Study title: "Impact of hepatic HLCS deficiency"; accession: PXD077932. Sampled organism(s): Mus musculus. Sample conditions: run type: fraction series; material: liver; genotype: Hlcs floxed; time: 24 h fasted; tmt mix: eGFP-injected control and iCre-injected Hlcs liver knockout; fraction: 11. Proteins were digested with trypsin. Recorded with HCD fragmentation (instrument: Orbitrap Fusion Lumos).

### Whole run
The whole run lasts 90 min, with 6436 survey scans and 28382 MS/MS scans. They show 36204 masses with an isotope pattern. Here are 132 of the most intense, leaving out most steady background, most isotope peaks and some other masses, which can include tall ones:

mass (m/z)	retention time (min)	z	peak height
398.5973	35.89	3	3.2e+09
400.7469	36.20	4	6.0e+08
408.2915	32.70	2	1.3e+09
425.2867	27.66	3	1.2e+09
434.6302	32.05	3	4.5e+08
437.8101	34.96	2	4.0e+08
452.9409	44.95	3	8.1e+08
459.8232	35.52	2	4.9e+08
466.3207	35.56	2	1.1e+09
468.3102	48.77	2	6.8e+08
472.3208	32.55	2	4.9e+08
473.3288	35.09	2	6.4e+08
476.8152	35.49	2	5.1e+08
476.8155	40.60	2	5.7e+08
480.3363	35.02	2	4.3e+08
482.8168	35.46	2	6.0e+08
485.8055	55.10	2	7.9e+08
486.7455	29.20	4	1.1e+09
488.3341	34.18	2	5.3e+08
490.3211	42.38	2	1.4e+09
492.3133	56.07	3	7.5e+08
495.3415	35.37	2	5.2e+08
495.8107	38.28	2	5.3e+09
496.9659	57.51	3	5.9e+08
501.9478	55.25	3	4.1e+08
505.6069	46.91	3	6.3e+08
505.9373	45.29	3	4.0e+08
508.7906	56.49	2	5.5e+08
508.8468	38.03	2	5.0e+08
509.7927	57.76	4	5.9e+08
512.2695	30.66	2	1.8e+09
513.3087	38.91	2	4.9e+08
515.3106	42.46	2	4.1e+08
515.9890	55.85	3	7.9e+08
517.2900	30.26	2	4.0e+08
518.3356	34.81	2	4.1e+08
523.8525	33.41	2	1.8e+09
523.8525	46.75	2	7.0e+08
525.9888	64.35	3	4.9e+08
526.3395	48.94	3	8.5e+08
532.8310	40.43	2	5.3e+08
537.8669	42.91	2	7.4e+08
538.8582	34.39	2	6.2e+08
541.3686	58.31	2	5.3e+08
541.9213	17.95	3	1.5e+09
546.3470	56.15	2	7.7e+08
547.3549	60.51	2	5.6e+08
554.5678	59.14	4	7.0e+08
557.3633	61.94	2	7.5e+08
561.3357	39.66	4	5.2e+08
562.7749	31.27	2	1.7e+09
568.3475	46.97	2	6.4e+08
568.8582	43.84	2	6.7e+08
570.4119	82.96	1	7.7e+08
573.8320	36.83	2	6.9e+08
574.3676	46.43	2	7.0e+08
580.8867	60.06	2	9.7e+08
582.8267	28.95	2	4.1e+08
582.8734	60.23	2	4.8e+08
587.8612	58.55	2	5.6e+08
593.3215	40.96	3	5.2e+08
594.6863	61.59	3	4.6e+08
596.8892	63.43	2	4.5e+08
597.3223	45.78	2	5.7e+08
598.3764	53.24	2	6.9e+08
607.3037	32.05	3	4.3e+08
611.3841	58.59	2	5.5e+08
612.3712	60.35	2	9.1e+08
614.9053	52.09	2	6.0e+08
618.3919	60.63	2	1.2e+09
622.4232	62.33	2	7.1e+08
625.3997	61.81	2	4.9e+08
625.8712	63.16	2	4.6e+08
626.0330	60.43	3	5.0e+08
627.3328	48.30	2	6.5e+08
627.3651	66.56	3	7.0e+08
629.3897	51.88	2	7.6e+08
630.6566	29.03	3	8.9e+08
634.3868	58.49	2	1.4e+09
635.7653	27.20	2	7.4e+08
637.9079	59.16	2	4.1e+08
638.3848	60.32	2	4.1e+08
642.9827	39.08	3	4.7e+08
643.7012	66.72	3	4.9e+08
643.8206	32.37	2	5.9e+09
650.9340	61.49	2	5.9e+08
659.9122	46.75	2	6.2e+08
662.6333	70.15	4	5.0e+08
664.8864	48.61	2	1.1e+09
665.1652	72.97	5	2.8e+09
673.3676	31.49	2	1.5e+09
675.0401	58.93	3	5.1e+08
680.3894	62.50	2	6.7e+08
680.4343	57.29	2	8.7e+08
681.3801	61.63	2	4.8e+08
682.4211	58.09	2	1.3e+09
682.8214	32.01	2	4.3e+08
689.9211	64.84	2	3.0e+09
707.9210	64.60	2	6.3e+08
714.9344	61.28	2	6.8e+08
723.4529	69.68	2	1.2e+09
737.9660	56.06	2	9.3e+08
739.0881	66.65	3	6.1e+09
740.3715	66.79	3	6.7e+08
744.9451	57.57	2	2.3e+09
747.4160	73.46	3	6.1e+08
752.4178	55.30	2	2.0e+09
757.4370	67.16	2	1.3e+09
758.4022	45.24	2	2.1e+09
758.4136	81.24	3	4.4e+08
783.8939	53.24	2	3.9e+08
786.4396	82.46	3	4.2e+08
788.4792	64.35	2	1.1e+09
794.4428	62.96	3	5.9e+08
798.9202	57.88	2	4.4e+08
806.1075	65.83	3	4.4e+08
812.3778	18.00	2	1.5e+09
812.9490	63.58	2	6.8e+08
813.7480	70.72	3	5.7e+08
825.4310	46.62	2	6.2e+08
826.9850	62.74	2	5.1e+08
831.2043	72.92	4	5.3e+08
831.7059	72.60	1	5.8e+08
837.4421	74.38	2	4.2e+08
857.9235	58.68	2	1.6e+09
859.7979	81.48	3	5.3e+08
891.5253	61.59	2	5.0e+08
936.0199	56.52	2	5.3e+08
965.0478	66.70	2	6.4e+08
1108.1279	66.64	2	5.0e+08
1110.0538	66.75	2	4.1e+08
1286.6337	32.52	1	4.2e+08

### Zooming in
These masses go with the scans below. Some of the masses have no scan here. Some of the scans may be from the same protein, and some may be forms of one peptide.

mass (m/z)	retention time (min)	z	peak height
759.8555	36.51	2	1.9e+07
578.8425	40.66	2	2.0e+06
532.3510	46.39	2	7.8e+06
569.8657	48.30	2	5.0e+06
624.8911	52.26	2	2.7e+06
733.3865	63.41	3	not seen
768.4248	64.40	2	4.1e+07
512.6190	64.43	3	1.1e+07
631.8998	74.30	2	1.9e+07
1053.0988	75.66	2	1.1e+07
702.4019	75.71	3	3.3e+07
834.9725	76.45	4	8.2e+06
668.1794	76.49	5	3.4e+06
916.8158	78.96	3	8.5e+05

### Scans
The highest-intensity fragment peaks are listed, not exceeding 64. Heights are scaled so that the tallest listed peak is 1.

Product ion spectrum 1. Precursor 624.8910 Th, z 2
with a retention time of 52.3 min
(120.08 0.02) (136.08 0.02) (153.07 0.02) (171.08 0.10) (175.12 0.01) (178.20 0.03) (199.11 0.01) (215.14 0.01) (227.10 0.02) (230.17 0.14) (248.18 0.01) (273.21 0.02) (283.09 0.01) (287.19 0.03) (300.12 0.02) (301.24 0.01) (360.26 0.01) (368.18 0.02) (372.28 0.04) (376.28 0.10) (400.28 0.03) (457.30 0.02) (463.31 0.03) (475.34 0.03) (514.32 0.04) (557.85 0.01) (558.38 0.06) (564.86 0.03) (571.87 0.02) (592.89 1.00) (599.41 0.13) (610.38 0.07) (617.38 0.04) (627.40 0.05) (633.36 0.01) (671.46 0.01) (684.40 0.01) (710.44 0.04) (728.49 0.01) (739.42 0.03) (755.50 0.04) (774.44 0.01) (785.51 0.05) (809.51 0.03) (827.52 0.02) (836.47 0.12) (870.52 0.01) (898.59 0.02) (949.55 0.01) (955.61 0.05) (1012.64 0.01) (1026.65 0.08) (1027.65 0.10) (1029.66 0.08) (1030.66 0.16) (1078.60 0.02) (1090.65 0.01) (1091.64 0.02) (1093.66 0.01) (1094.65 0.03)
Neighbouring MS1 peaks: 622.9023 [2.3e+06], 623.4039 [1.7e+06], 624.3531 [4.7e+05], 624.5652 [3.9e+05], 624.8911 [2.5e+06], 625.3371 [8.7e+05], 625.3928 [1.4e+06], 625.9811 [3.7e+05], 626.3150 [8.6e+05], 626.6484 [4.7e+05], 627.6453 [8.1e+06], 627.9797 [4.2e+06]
Assignment: [TMT6plex]-GLGGIM[Oxidation]VK[TMT6plex]
P(correct): 0.90
Peak identities: 592.89: precursor-CH4SO++, 230.17: tag ion, 599.41: a5, 376.28: y1, 558.38: y3-CH4SO, 627.40: b5, 785.51: y6-CH4SO, 710.44: b6-CH4SO, 514.32: b4, 372.28: a2, 287.19: b1, 400.28: b2, 809.51: b7-CH4SO, 475.34: y2, 898.59: y7-CH4SO, 457.30: b3, 728.49: y5-CH4SO, 671.46: y4-CH4SO, 774.44: b6

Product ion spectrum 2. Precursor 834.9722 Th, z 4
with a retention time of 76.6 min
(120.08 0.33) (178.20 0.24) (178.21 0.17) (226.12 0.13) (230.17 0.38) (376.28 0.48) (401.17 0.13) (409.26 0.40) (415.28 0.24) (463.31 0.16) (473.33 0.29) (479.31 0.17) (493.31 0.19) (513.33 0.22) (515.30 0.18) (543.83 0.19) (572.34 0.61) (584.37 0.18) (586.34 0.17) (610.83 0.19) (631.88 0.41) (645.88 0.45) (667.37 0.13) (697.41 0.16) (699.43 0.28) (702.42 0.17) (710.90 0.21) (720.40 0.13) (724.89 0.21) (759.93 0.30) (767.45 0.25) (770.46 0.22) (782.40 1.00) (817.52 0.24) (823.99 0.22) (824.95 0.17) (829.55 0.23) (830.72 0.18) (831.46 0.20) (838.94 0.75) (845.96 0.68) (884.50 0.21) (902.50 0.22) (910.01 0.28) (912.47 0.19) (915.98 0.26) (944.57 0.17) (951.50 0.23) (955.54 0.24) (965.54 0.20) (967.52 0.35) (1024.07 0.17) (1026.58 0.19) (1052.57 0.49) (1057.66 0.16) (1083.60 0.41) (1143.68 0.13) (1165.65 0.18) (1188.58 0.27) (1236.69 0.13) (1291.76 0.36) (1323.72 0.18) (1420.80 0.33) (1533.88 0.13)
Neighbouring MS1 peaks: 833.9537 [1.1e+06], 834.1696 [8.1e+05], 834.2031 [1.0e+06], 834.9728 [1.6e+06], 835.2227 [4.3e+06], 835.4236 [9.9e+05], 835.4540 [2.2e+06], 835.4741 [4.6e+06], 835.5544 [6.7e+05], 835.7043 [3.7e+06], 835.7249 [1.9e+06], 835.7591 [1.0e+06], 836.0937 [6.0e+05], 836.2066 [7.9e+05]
Assignment: [TMT6plex]-K[TMT6plex]TEPATGFIDGDLIESFLDISRPK[TMT6plex]
P(correct): 0.99
Peak identities: 845.96: b12++, 572.34: b7++, 376.28: y1, 645.88: b8++, 409.26: b3++, 230.17: tag ion, 1291.76: y9, 967.52: y15++, 1420.80: y10, 120.08: immonium F, 759.93: b10++, 473.33: y2, 910.01: y14++, 767.45: y11++, 415.28: y5++, 817.52: b3, 829.55: y5, 902.50: b13++, 823.99: y12++, 710.90: y10++, 493.31: b5++, 543.83: b6++, 830.72: precursor-NH3++++, 1024.07: y16++, 944.57: y6, 702.42: b9++, 1057.66: y7, 1533.88: y11, 1143.68: b7, 401.17: internal IDGD

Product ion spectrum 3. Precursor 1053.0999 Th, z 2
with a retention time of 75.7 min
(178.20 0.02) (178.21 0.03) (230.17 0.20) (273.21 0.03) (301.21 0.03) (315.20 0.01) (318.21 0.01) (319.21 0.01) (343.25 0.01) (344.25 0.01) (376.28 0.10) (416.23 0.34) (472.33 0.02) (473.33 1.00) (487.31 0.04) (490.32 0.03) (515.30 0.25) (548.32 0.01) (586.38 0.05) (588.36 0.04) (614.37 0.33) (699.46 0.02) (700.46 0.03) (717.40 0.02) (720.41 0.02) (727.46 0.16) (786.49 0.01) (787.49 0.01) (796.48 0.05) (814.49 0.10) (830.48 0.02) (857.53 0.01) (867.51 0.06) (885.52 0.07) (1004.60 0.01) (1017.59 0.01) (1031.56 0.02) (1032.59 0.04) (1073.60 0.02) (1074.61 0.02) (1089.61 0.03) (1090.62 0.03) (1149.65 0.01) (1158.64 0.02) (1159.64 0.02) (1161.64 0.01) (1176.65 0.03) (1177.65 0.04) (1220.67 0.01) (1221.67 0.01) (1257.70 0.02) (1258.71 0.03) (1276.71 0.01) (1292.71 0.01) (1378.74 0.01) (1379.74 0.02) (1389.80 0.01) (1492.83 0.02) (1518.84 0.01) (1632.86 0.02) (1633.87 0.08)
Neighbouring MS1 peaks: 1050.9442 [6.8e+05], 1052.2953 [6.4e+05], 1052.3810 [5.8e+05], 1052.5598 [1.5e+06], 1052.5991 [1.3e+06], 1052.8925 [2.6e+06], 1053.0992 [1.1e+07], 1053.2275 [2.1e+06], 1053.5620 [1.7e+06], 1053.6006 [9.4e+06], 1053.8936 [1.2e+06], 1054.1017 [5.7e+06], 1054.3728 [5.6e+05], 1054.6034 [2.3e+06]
Assignment: [TMT6plex]-ADVVISAFGSVLEDPK[TMT6plex]
P(correct): 0.99
Peak identities: 473.33: y2, 416.23: b2, 614.37: b4, 515.30: b3, 230.17: tag ion, 727.46: b5, 376.28: y1, 814.49: b6, 885.52: b7, 867.51: b7-H2O, 796.48: b6-H2O, 586.38: a4, 1032.59: b8, 487.31: a3, 1177.65: b10 isotope, 588.36: y3, 301.21: b1, 1176.65: b10, 273.21: a1, 1090.62: b9 isotope, 1089.61: b9, 1159.64: b10-H2O isotope, 1074.61: y8 isotope, 1379.74: y11 isotope, 699.46: a5, 717.40: y4, 1632.86: b14, 830.48: y5, 1073.60: y8, 1158.64: b10-H2O, 1257.70: b11-H2O, 1221.67: y9 isotope, 1378.74: y11, 1220.67: y9, 1004.60: a8, 857.53: a7, 786.49: a6
Likely co-fragmented peptide: [TMT6plex]-IFPISEDC[Carbamidomethyl]LTLNIYSPTEITAGDK[TMT6plex] [z=3] - 490.32: b2, 548.32: y3, 700.46: b4, 720.41: y5, 787.49: b5, 1031.56: b7

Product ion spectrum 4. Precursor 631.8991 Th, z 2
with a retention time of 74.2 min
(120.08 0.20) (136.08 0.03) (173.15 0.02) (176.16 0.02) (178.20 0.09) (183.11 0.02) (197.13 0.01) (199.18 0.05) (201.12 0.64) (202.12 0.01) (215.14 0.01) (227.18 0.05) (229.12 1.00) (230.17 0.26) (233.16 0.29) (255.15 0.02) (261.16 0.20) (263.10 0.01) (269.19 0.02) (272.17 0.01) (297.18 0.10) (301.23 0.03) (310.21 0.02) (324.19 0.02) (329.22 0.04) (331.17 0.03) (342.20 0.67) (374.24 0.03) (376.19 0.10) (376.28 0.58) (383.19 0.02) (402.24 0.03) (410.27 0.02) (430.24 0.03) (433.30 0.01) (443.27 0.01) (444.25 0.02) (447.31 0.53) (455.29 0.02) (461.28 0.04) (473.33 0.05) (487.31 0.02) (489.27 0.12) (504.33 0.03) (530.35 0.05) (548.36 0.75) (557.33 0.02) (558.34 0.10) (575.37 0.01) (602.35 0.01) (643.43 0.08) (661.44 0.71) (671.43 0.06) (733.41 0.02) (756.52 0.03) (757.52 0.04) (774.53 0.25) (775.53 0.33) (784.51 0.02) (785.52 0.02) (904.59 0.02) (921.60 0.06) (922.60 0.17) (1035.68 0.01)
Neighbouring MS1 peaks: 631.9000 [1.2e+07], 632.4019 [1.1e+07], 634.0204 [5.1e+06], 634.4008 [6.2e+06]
Assignment: DLLFILTAK[TMT6plex]
P(correct): 0.99
Peak identities: 229.12: b2, 548.36: y3, 661.44: y4, 342.20: b3, 201.12: a2, 376.28: y1, 447.31: y2, 233.16: internal LF-CO, 230.17: tag ion, 774.53: y5, 261.16: internal LF, 120.08: immonium F, 489.27: b4, 643.43: y4-H2O, 921.60: y6, 530.35: y3-H2O, 227.18: internal LL, 199.18: internal LL-CO, 461.28: a4, 374.24: internal LLF, 756.52: y5-H2O, 324.19: b3-H2O, 197.13: internal LT-H2O, 602.35: b5, 215.14: internal LT

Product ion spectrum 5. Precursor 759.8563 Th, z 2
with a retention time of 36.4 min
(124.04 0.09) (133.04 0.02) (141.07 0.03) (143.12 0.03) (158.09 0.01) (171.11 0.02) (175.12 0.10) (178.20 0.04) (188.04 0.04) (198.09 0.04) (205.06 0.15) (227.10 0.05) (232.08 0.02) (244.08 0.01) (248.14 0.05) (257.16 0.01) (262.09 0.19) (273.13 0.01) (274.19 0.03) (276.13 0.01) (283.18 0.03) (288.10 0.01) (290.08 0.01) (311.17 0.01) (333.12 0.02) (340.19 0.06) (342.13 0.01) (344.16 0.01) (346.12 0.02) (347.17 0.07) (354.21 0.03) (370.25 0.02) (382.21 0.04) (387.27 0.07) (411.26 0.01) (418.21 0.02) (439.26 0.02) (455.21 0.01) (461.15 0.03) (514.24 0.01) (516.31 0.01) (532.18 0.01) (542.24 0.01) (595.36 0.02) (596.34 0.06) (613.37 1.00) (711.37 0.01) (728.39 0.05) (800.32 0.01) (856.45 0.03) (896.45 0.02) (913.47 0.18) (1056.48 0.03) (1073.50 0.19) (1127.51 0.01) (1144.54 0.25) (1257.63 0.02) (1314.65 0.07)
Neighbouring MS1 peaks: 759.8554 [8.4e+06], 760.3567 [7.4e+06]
Assignment: GM[Oxidation]GLAC[Carbamidomethyl]GQDPELVR
P(correct): 0.99
Peak identities: 613.37: y5, 1144.54: y10, 1073.50: y9, 262.09: b3, 913.47: y8, 205.06: b2, 175.12: y1, 387.27: y3, 1314.65: y12, 340.19: internal PEL, 596.34: y5-NH3, 728.39: y6, 227.10: internal PE, 382.21: b5-CH4SO, 198.09: b3-CH4SO, 274.19: y2, 141.07: b2-CH4SO, 856.45: y7, 1056.48: y9-NH3, 461.15: internal C[Carbamidomethyl]GQD, 143.12: internal GL-CO, 1257.63: y11, 133.04: immonium C(cam), 439.26: internal PELV, 232.08: internal AC[Carbamidomethyl], 171.11: internal GL, 370.25: y3-NH3, 595.36: y5-H2O, 346.12: internal C[Carbamidomethyl]GQ, 896.45: y8-NH3, 342.13: internal DPE, 711.37: y6-NH3, 311.17: b4-CH4SO, 244.08: b3-H2O, 158.09: y1-NH3, 1127.51: y10-NH3, 257.16: y2-NH3, 455.21: internal DPEL, 542.24: b6-CH4SO, 516.31: y4

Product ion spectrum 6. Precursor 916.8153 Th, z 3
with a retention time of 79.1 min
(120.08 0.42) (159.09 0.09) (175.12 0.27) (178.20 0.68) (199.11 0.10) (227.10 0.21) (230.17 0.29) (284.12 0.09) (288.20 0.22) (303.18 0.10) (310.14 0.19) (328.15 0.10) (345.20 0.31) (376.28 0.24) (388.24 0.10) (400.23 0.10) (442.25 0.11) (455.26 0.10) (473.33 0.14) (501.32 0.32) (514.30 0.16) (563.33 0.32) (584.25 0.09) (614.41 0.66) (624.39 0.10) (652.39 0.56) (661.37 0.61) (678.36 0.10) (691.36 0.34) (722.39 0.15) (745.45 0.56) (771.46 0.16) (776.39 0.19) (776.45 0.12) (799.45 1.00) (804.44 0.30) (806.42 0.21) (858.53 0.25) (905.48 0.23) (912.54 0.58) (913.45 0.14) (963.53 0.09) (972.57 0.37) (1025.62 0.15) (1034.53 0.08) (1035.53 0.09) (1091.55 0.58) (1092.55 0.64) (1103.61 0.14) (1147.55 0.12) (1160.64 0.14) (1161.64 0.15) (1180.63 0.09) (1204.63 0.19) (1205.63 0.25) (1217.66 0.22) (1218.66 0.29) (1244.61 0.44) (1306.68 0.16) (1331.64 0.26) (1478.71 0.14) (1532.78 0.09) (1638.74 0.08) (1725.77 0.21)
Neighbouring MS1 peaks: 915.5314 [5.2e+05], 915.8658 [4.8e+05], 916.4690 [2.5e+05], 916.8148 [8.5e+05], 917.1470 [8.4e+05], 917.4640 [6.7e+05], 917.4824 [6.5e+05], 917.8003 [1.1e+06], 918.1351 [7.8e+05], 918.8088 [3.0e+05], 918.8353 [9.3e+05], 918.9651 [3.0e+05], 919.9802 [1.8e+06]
Assignment: [TMT6plex]-TGILMLNMGGPETLGEVQDFLQR
P(correct): 0.99
Peak identities: 614.41: b4, 1092.55: y9 isotope, 1091.55: y9, 745.45: b5, 120.08: immonium F, 972.57: b7, 563.33: y4, 501.32: b3, 1218.66: b10 isotope, 230.17: tag ion, 175.12: y1, 1205.63: y10 isotope, 858.53: b6, 905.48: y7, 1217.66: b10, 806.42: y6, 310.14: internal PET-H2O, 1204.63: y10, 1161.64: b9 isotope, 1103.61: b8, 1160.64: b9, 473.33: a3, 678.36: y5, 328.15: internal PET, 388.24: b2, 303.18: y2, 1035.53: y8 isotope, 284.12: internal GPE, 1034.53: y8

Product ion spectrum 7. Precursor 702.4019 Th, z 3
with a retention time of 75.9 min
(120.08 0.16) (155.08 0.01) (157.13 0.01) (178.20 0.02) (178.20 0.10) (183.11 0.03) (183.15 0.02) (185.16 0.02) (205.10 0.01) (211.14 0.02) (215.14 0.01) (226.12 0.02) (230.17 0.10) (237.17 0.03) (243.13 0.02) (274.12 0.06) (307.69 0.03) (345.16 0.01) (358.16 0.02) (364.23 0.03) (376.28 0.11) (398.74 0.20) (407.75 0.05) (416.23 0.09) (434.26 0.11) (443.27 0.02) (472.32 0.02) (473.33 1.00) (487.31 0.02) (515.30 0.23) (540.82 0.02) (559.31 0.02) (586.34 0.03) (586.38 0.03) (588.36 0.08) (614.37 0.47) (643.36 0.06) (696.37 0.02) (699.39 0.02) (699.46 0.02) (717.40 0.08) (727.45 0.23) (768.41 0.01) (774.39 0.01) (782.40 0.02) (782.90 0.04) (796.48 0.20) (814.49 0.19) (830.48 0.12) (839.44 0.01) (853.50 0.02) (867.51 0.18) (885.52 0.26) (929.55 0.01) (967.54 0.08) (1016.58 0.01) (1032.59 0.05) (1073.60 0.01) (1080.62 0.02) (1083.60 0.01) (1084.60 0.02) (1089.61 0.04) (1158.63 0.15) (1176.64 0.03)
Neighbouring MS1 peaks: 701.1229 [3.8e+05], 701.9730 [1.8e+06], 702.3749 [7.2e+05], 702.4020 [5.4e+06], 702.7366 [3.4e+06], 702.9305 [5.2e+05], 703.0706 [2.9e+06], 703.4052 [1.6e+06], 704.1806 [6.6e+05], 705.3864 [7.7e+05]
The same neutral mass as scan 3, at another charge and at about the same time. The peaks in common include that scan's b9, b10, y1, y2, y3, y4, y5 and y8.
Assignment: [TMT6plex]-ADVVISAFGSVLEDPK[TMT6plex]
P(correct): 0.99
Peak identities: 473.33: y2, 614.37: b4, 885.52: b7, 515.30: b3, 727.45: b5, 796.48: b6-H2O, 814.49: b6, 867.51: b7-H2O, 120.08: immonium F, 1158.63: b10-H2O, 830.48: y5, 376.28: y1, 230.17: tag ion, 416.23: b2, 717.40: y4, 588.36: y3, 1032.59: b8, 1089.61: b9, 1176.64: b10, 237.17: y2++, 586.38: a4, 487.31: a3, 699.39: y4-H2O, 243.13: internal LE, 358.16: internal LED, 699.46: a5, 1073.60: y8, 1016.58: y7, 929.55: y6, 205.10: internal FG, 215.14: internal LE-CO

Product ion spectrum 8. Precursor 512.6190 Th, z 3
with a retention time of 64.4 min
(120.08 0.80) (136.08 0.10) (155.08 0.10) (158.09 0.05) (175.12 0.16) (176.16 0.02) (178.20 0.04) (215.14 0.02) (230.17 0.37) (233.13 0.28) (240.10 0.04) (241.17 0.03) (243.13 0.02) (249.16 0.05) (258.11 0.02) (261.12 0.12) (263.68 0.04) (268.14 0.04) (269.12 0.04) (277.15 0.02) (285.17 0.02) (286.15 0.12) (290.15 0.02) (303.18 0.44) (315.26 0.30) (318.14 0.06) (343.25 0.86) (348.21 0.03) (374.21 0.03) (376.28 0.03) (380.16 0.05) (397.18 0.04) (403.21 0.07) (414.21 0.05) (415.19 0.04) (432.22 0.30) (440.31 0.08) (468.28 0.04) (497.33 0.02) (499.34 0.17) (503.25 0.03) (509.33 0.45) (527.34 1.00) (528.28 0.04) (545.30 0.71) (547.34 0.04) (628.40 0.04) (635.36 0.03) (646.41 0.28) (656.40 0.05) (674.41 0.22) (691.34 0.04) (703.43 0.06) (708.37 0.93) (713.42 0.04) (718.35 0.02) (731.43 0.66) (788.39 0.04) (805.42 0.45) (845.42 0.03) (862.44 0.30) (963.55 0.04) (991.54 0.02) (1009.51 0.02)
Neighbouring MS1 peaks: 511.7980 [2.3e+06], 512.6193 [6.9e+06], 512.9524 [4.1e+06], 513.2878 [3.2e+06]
Assignment: [TMT6plex]-LPSFGPYLEQR
P(correct): 0.99
Peak identities: 527.34: b3, 708.37: y5, 343.25: b1, 120.08: immonium F, 545.30: y4, 731.43: b5, 805.42: y6, 509.33: b3-H2O, 303.18: y2, 230.17: tag ion, 862.44: y7, 432.22: y3, 315.26: a1, 233.13: internal PY-CO, 646.41: a4, 674.41: b4, 499.34: a3, 175.12: y1, 261.12: internal PY, 286.15: y2-NH3, 155.08: internal GP, 136.08: immonium Y, 440.31: b2, 403.21: y6++, 703.43: a5, 318.14: internal GPY, 158.09: y1-NH3, 249.16: internal YL-CO, 656.40: b4-H2O, 414.21: y3-H2O, 963.55: a7, 528.28: y4-NH3, 691.34: y5-NH3, 788.39: y6-NH3, 713.42: b5-H2O, 415.19: y3-NH3, 240.10: internal EQ-H2O, 374.21: internal PYL, 845.42: y7-NH3, 503.25: internal PYLE, 277.15: internal YL, 991.54: b7, 1009.51: y8, 258.11: internal EQ, 215.14: internal LE-CO, 285.17: y2-H2O, 243.13: internal LE

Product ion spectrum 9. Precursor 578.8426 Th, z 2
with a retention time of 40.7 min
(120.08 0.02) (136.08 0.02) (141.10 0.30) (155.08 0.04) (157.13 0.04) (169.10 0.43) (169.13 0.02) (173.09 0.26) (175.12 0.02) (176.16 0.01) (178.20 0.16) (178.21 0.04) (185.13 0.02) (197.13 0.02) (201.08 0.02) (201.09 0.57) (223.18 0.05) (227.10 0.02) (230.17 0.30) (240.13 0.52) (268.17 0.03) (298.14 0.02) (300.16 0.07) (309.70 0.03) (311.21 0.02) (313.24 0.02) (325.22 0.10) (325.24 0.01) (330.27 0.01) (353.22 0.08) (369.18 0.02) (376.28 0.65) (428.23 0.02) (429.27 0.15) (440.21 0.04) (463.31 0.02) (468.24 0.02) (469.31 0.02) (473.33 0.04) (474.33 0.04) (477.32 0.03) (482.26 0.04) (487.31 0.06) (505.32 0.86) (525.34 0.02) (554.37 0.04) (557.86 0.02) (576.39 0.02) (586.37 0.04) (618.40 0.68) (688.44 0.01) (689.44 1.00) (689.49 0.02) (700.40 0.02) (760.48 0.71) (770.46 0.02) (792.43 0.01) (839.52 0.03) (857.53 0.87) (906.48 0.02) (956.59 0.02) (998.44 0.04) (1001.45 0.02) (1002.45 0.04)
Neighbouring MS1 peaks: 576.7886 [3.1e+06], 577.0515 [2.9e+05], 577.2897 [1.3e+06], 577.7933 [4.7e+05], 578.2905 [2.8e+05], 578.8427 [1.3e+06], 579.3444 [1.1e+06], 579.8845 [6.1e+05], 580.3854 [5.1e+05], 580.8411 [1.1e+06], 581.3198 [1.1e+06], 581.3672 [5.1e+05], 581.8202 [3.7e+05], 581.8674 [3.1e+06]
Assignment: AEVPAALEK[TMT6plex]
P(correct): 0.99
Peak identities: 689.44: y4, 857.53: y6, 505.32: y2, 760.48: y5, 618.40: y3, 376.28: y1, 201.09: b2, 240.13: internal PAA, 169.10: internal PA, 141.10: internal PA-CO, 230.17: tag ion, 173.09: a2, 429.27: y6++, 353.22: internal PAAL, 300.16: b3, 487.31: y2-H2O, 157.13: internal AL-CO, 482.26: internal PAALE, 839.52: y6-H2O, 268.17: internal VPA, 197.13: internal VP, 185.13: internal AL, 169.13: internal VP-CO, 956.59: y7, 468.24: b5

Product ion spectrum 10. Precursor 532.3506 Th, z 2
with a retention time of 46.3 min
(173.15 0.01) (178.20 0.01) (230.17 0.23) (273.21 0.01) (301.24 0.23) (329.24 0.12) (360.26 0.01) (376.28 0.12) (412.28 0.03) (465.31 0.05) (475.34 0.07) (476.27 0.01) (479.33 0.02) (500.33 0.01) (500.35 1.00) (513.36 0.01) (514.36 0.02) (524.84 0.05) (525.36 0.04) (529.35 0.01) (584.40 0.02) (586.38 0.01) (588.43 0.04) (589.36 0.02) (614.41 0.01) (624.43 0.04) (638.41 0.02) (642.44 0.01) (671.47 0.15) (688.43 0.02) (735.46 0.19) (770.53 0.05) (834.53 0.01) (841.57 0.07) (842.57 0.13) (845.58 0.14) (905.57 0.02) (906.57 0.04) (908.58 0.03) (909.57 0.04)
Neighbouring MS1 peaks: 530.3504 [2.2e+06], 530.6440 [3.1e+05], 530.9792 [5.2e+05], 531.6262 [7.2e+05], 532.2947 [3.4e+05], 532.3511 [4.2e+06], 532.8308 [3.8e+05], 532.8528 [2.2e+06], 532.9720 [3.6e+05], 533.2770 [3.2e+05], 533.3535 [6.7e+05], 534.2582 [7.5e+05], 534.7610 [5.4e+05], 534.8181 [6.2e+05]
Assignment: [TMT6plex]-VPPIPRR
P(correct): 0.15
Close rivals: [TMT6plex]-VPPLPRR (0.15); another sequence or form (0.70)
The sequence fits with Ile and with Leu.
Peak identities, assuming the first: 230.17: tag ion, 301.24: a1, 735.46: y6, 329.24: b1, 638.41: y5

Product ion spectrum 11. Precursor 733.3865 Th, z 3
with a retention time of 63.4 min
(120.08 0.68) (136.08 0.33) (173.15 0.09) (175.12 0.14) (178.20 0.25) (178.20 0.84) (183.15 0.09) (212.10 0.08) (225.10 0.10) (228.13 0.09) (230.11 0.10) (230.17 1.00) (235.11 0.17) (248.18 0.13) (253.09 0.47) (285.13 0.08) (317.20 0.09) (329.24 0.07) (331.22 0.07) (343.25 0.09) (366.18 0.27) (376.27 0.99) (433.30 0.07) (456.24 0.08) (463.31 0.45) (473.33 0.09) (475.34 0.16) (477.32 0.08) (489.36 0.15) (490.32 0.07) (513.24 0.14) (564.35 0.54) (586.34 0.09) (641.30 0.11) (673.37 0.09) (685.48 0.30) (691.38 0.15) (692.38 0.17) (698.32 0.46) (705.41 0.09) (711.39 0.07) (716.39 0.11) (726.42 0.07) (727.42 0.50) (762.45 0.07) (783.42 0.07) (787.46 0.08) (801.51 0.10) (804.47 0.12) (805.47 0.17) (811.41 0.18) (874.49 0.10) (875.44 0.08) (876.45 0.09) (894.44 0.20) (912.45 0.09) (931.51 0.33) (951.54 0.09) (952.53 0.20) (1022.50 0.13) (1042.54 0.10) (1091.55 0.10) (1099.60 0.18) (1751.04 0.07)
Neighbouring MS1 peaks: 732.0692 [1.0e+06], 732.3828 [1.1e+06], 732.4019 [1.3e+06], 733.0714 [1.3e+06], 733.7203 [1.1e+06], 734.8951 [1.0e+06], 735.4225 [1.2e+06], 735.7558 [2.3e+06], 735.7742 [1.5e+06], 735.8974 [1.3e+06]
Assignment: DHIFQGLTQVQGFYTSK[TMT6plex]
P(correct): 0.99
Peak identities: 230.17: tag ion, 376.27: y1, 120.08: immonium F, 564.35: y3, 727.42: y4, 253.09: b2, 698.32: b6, 463.31: y2, 931.51: y6, 136.08: immonium Y, 366.18: b3, 894.44: b8-H2O, 811.41: b7, 513.24: b4, 1022.50: b9-H2O, 641.30: b5, 230.11: internal TQ, 1042.54: y7-NH3, 874.49: y5, 225.10: a2, 228.13: internal QV, 912.45: b8, 212.10: internal TQ-H2O, 783.42: a7

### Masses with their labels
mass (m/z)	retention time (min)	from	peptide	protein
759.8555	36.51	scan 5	GM[Oxidation]GLAC[Carbamidomethyl]GQDPELVR	Dpyd
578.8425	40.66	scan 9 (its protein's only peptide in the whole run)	AEVPAALEK[TMT6plex]	Thtpa (rests on one peptide)
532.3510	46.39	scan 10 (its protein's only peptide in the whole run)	[TMT6plex]-VPPIPRR (only a guess)	Sh2d7, if the peptide is right (rests on one peptide)
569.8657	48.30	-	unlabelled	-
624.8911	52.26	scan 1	[TMT6plex]-GLGGIM[Oxidation]VK[TMT6plex]	Mta2
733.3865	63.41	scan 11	DHIFQGLTQVQGFYTSK[TMT6plex]	Dpyd
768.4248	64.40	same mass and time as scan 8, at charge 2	[TMT6plex]-LPSFGPYLEQR	Dpyd
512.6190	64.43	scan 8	[TMT6plex]-LPSFGPYLEQR	Dpyd
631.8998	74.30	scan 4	DLLFILTAK[TMT6plex]	Ddb1
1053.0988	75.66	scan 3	[TMT6plex]-ADVVISAFGSVLEDPK[TMT6plex]	Dpyd
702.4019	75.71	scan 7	[TMT6plex]-ADVVISAFGSVLEDPK[TMT6plex]	Dpyd
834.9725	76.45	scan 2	[TMT6plex]-K[TMT6plex]TEPATGFIDGDLIESFLDISRPK[TMT6plex]	Ddb1
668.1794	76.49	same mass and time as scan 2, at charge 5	[TMT6plex]-K[TMT6plex]TEPATGFIDGDLIESFLDISRPK[TMT6plex]	Ddb1
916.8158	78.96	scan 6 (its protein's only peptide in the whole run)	[TMT6plex]-TGILMLNMGGPETLGEVQDFLQR	Fech (rests on one peptide)

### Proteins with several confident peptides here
- Scans 2 and 4: 2 peptides of DNA damage-binding protein 1 (Ddb1, Q3U1J4). These scans cover residues 75-83 and 1081-1104 of its 1140 residues.
- Scans 3, 5, 7, 8 and 11: 4 peptides of Dihydropyrimidine dehydrogenase [NADP(+)] (Dpyd, Q8CHR6). These scans cover residues 291-307, 431-446, 679-692 and 876-886 of its 1025 residues.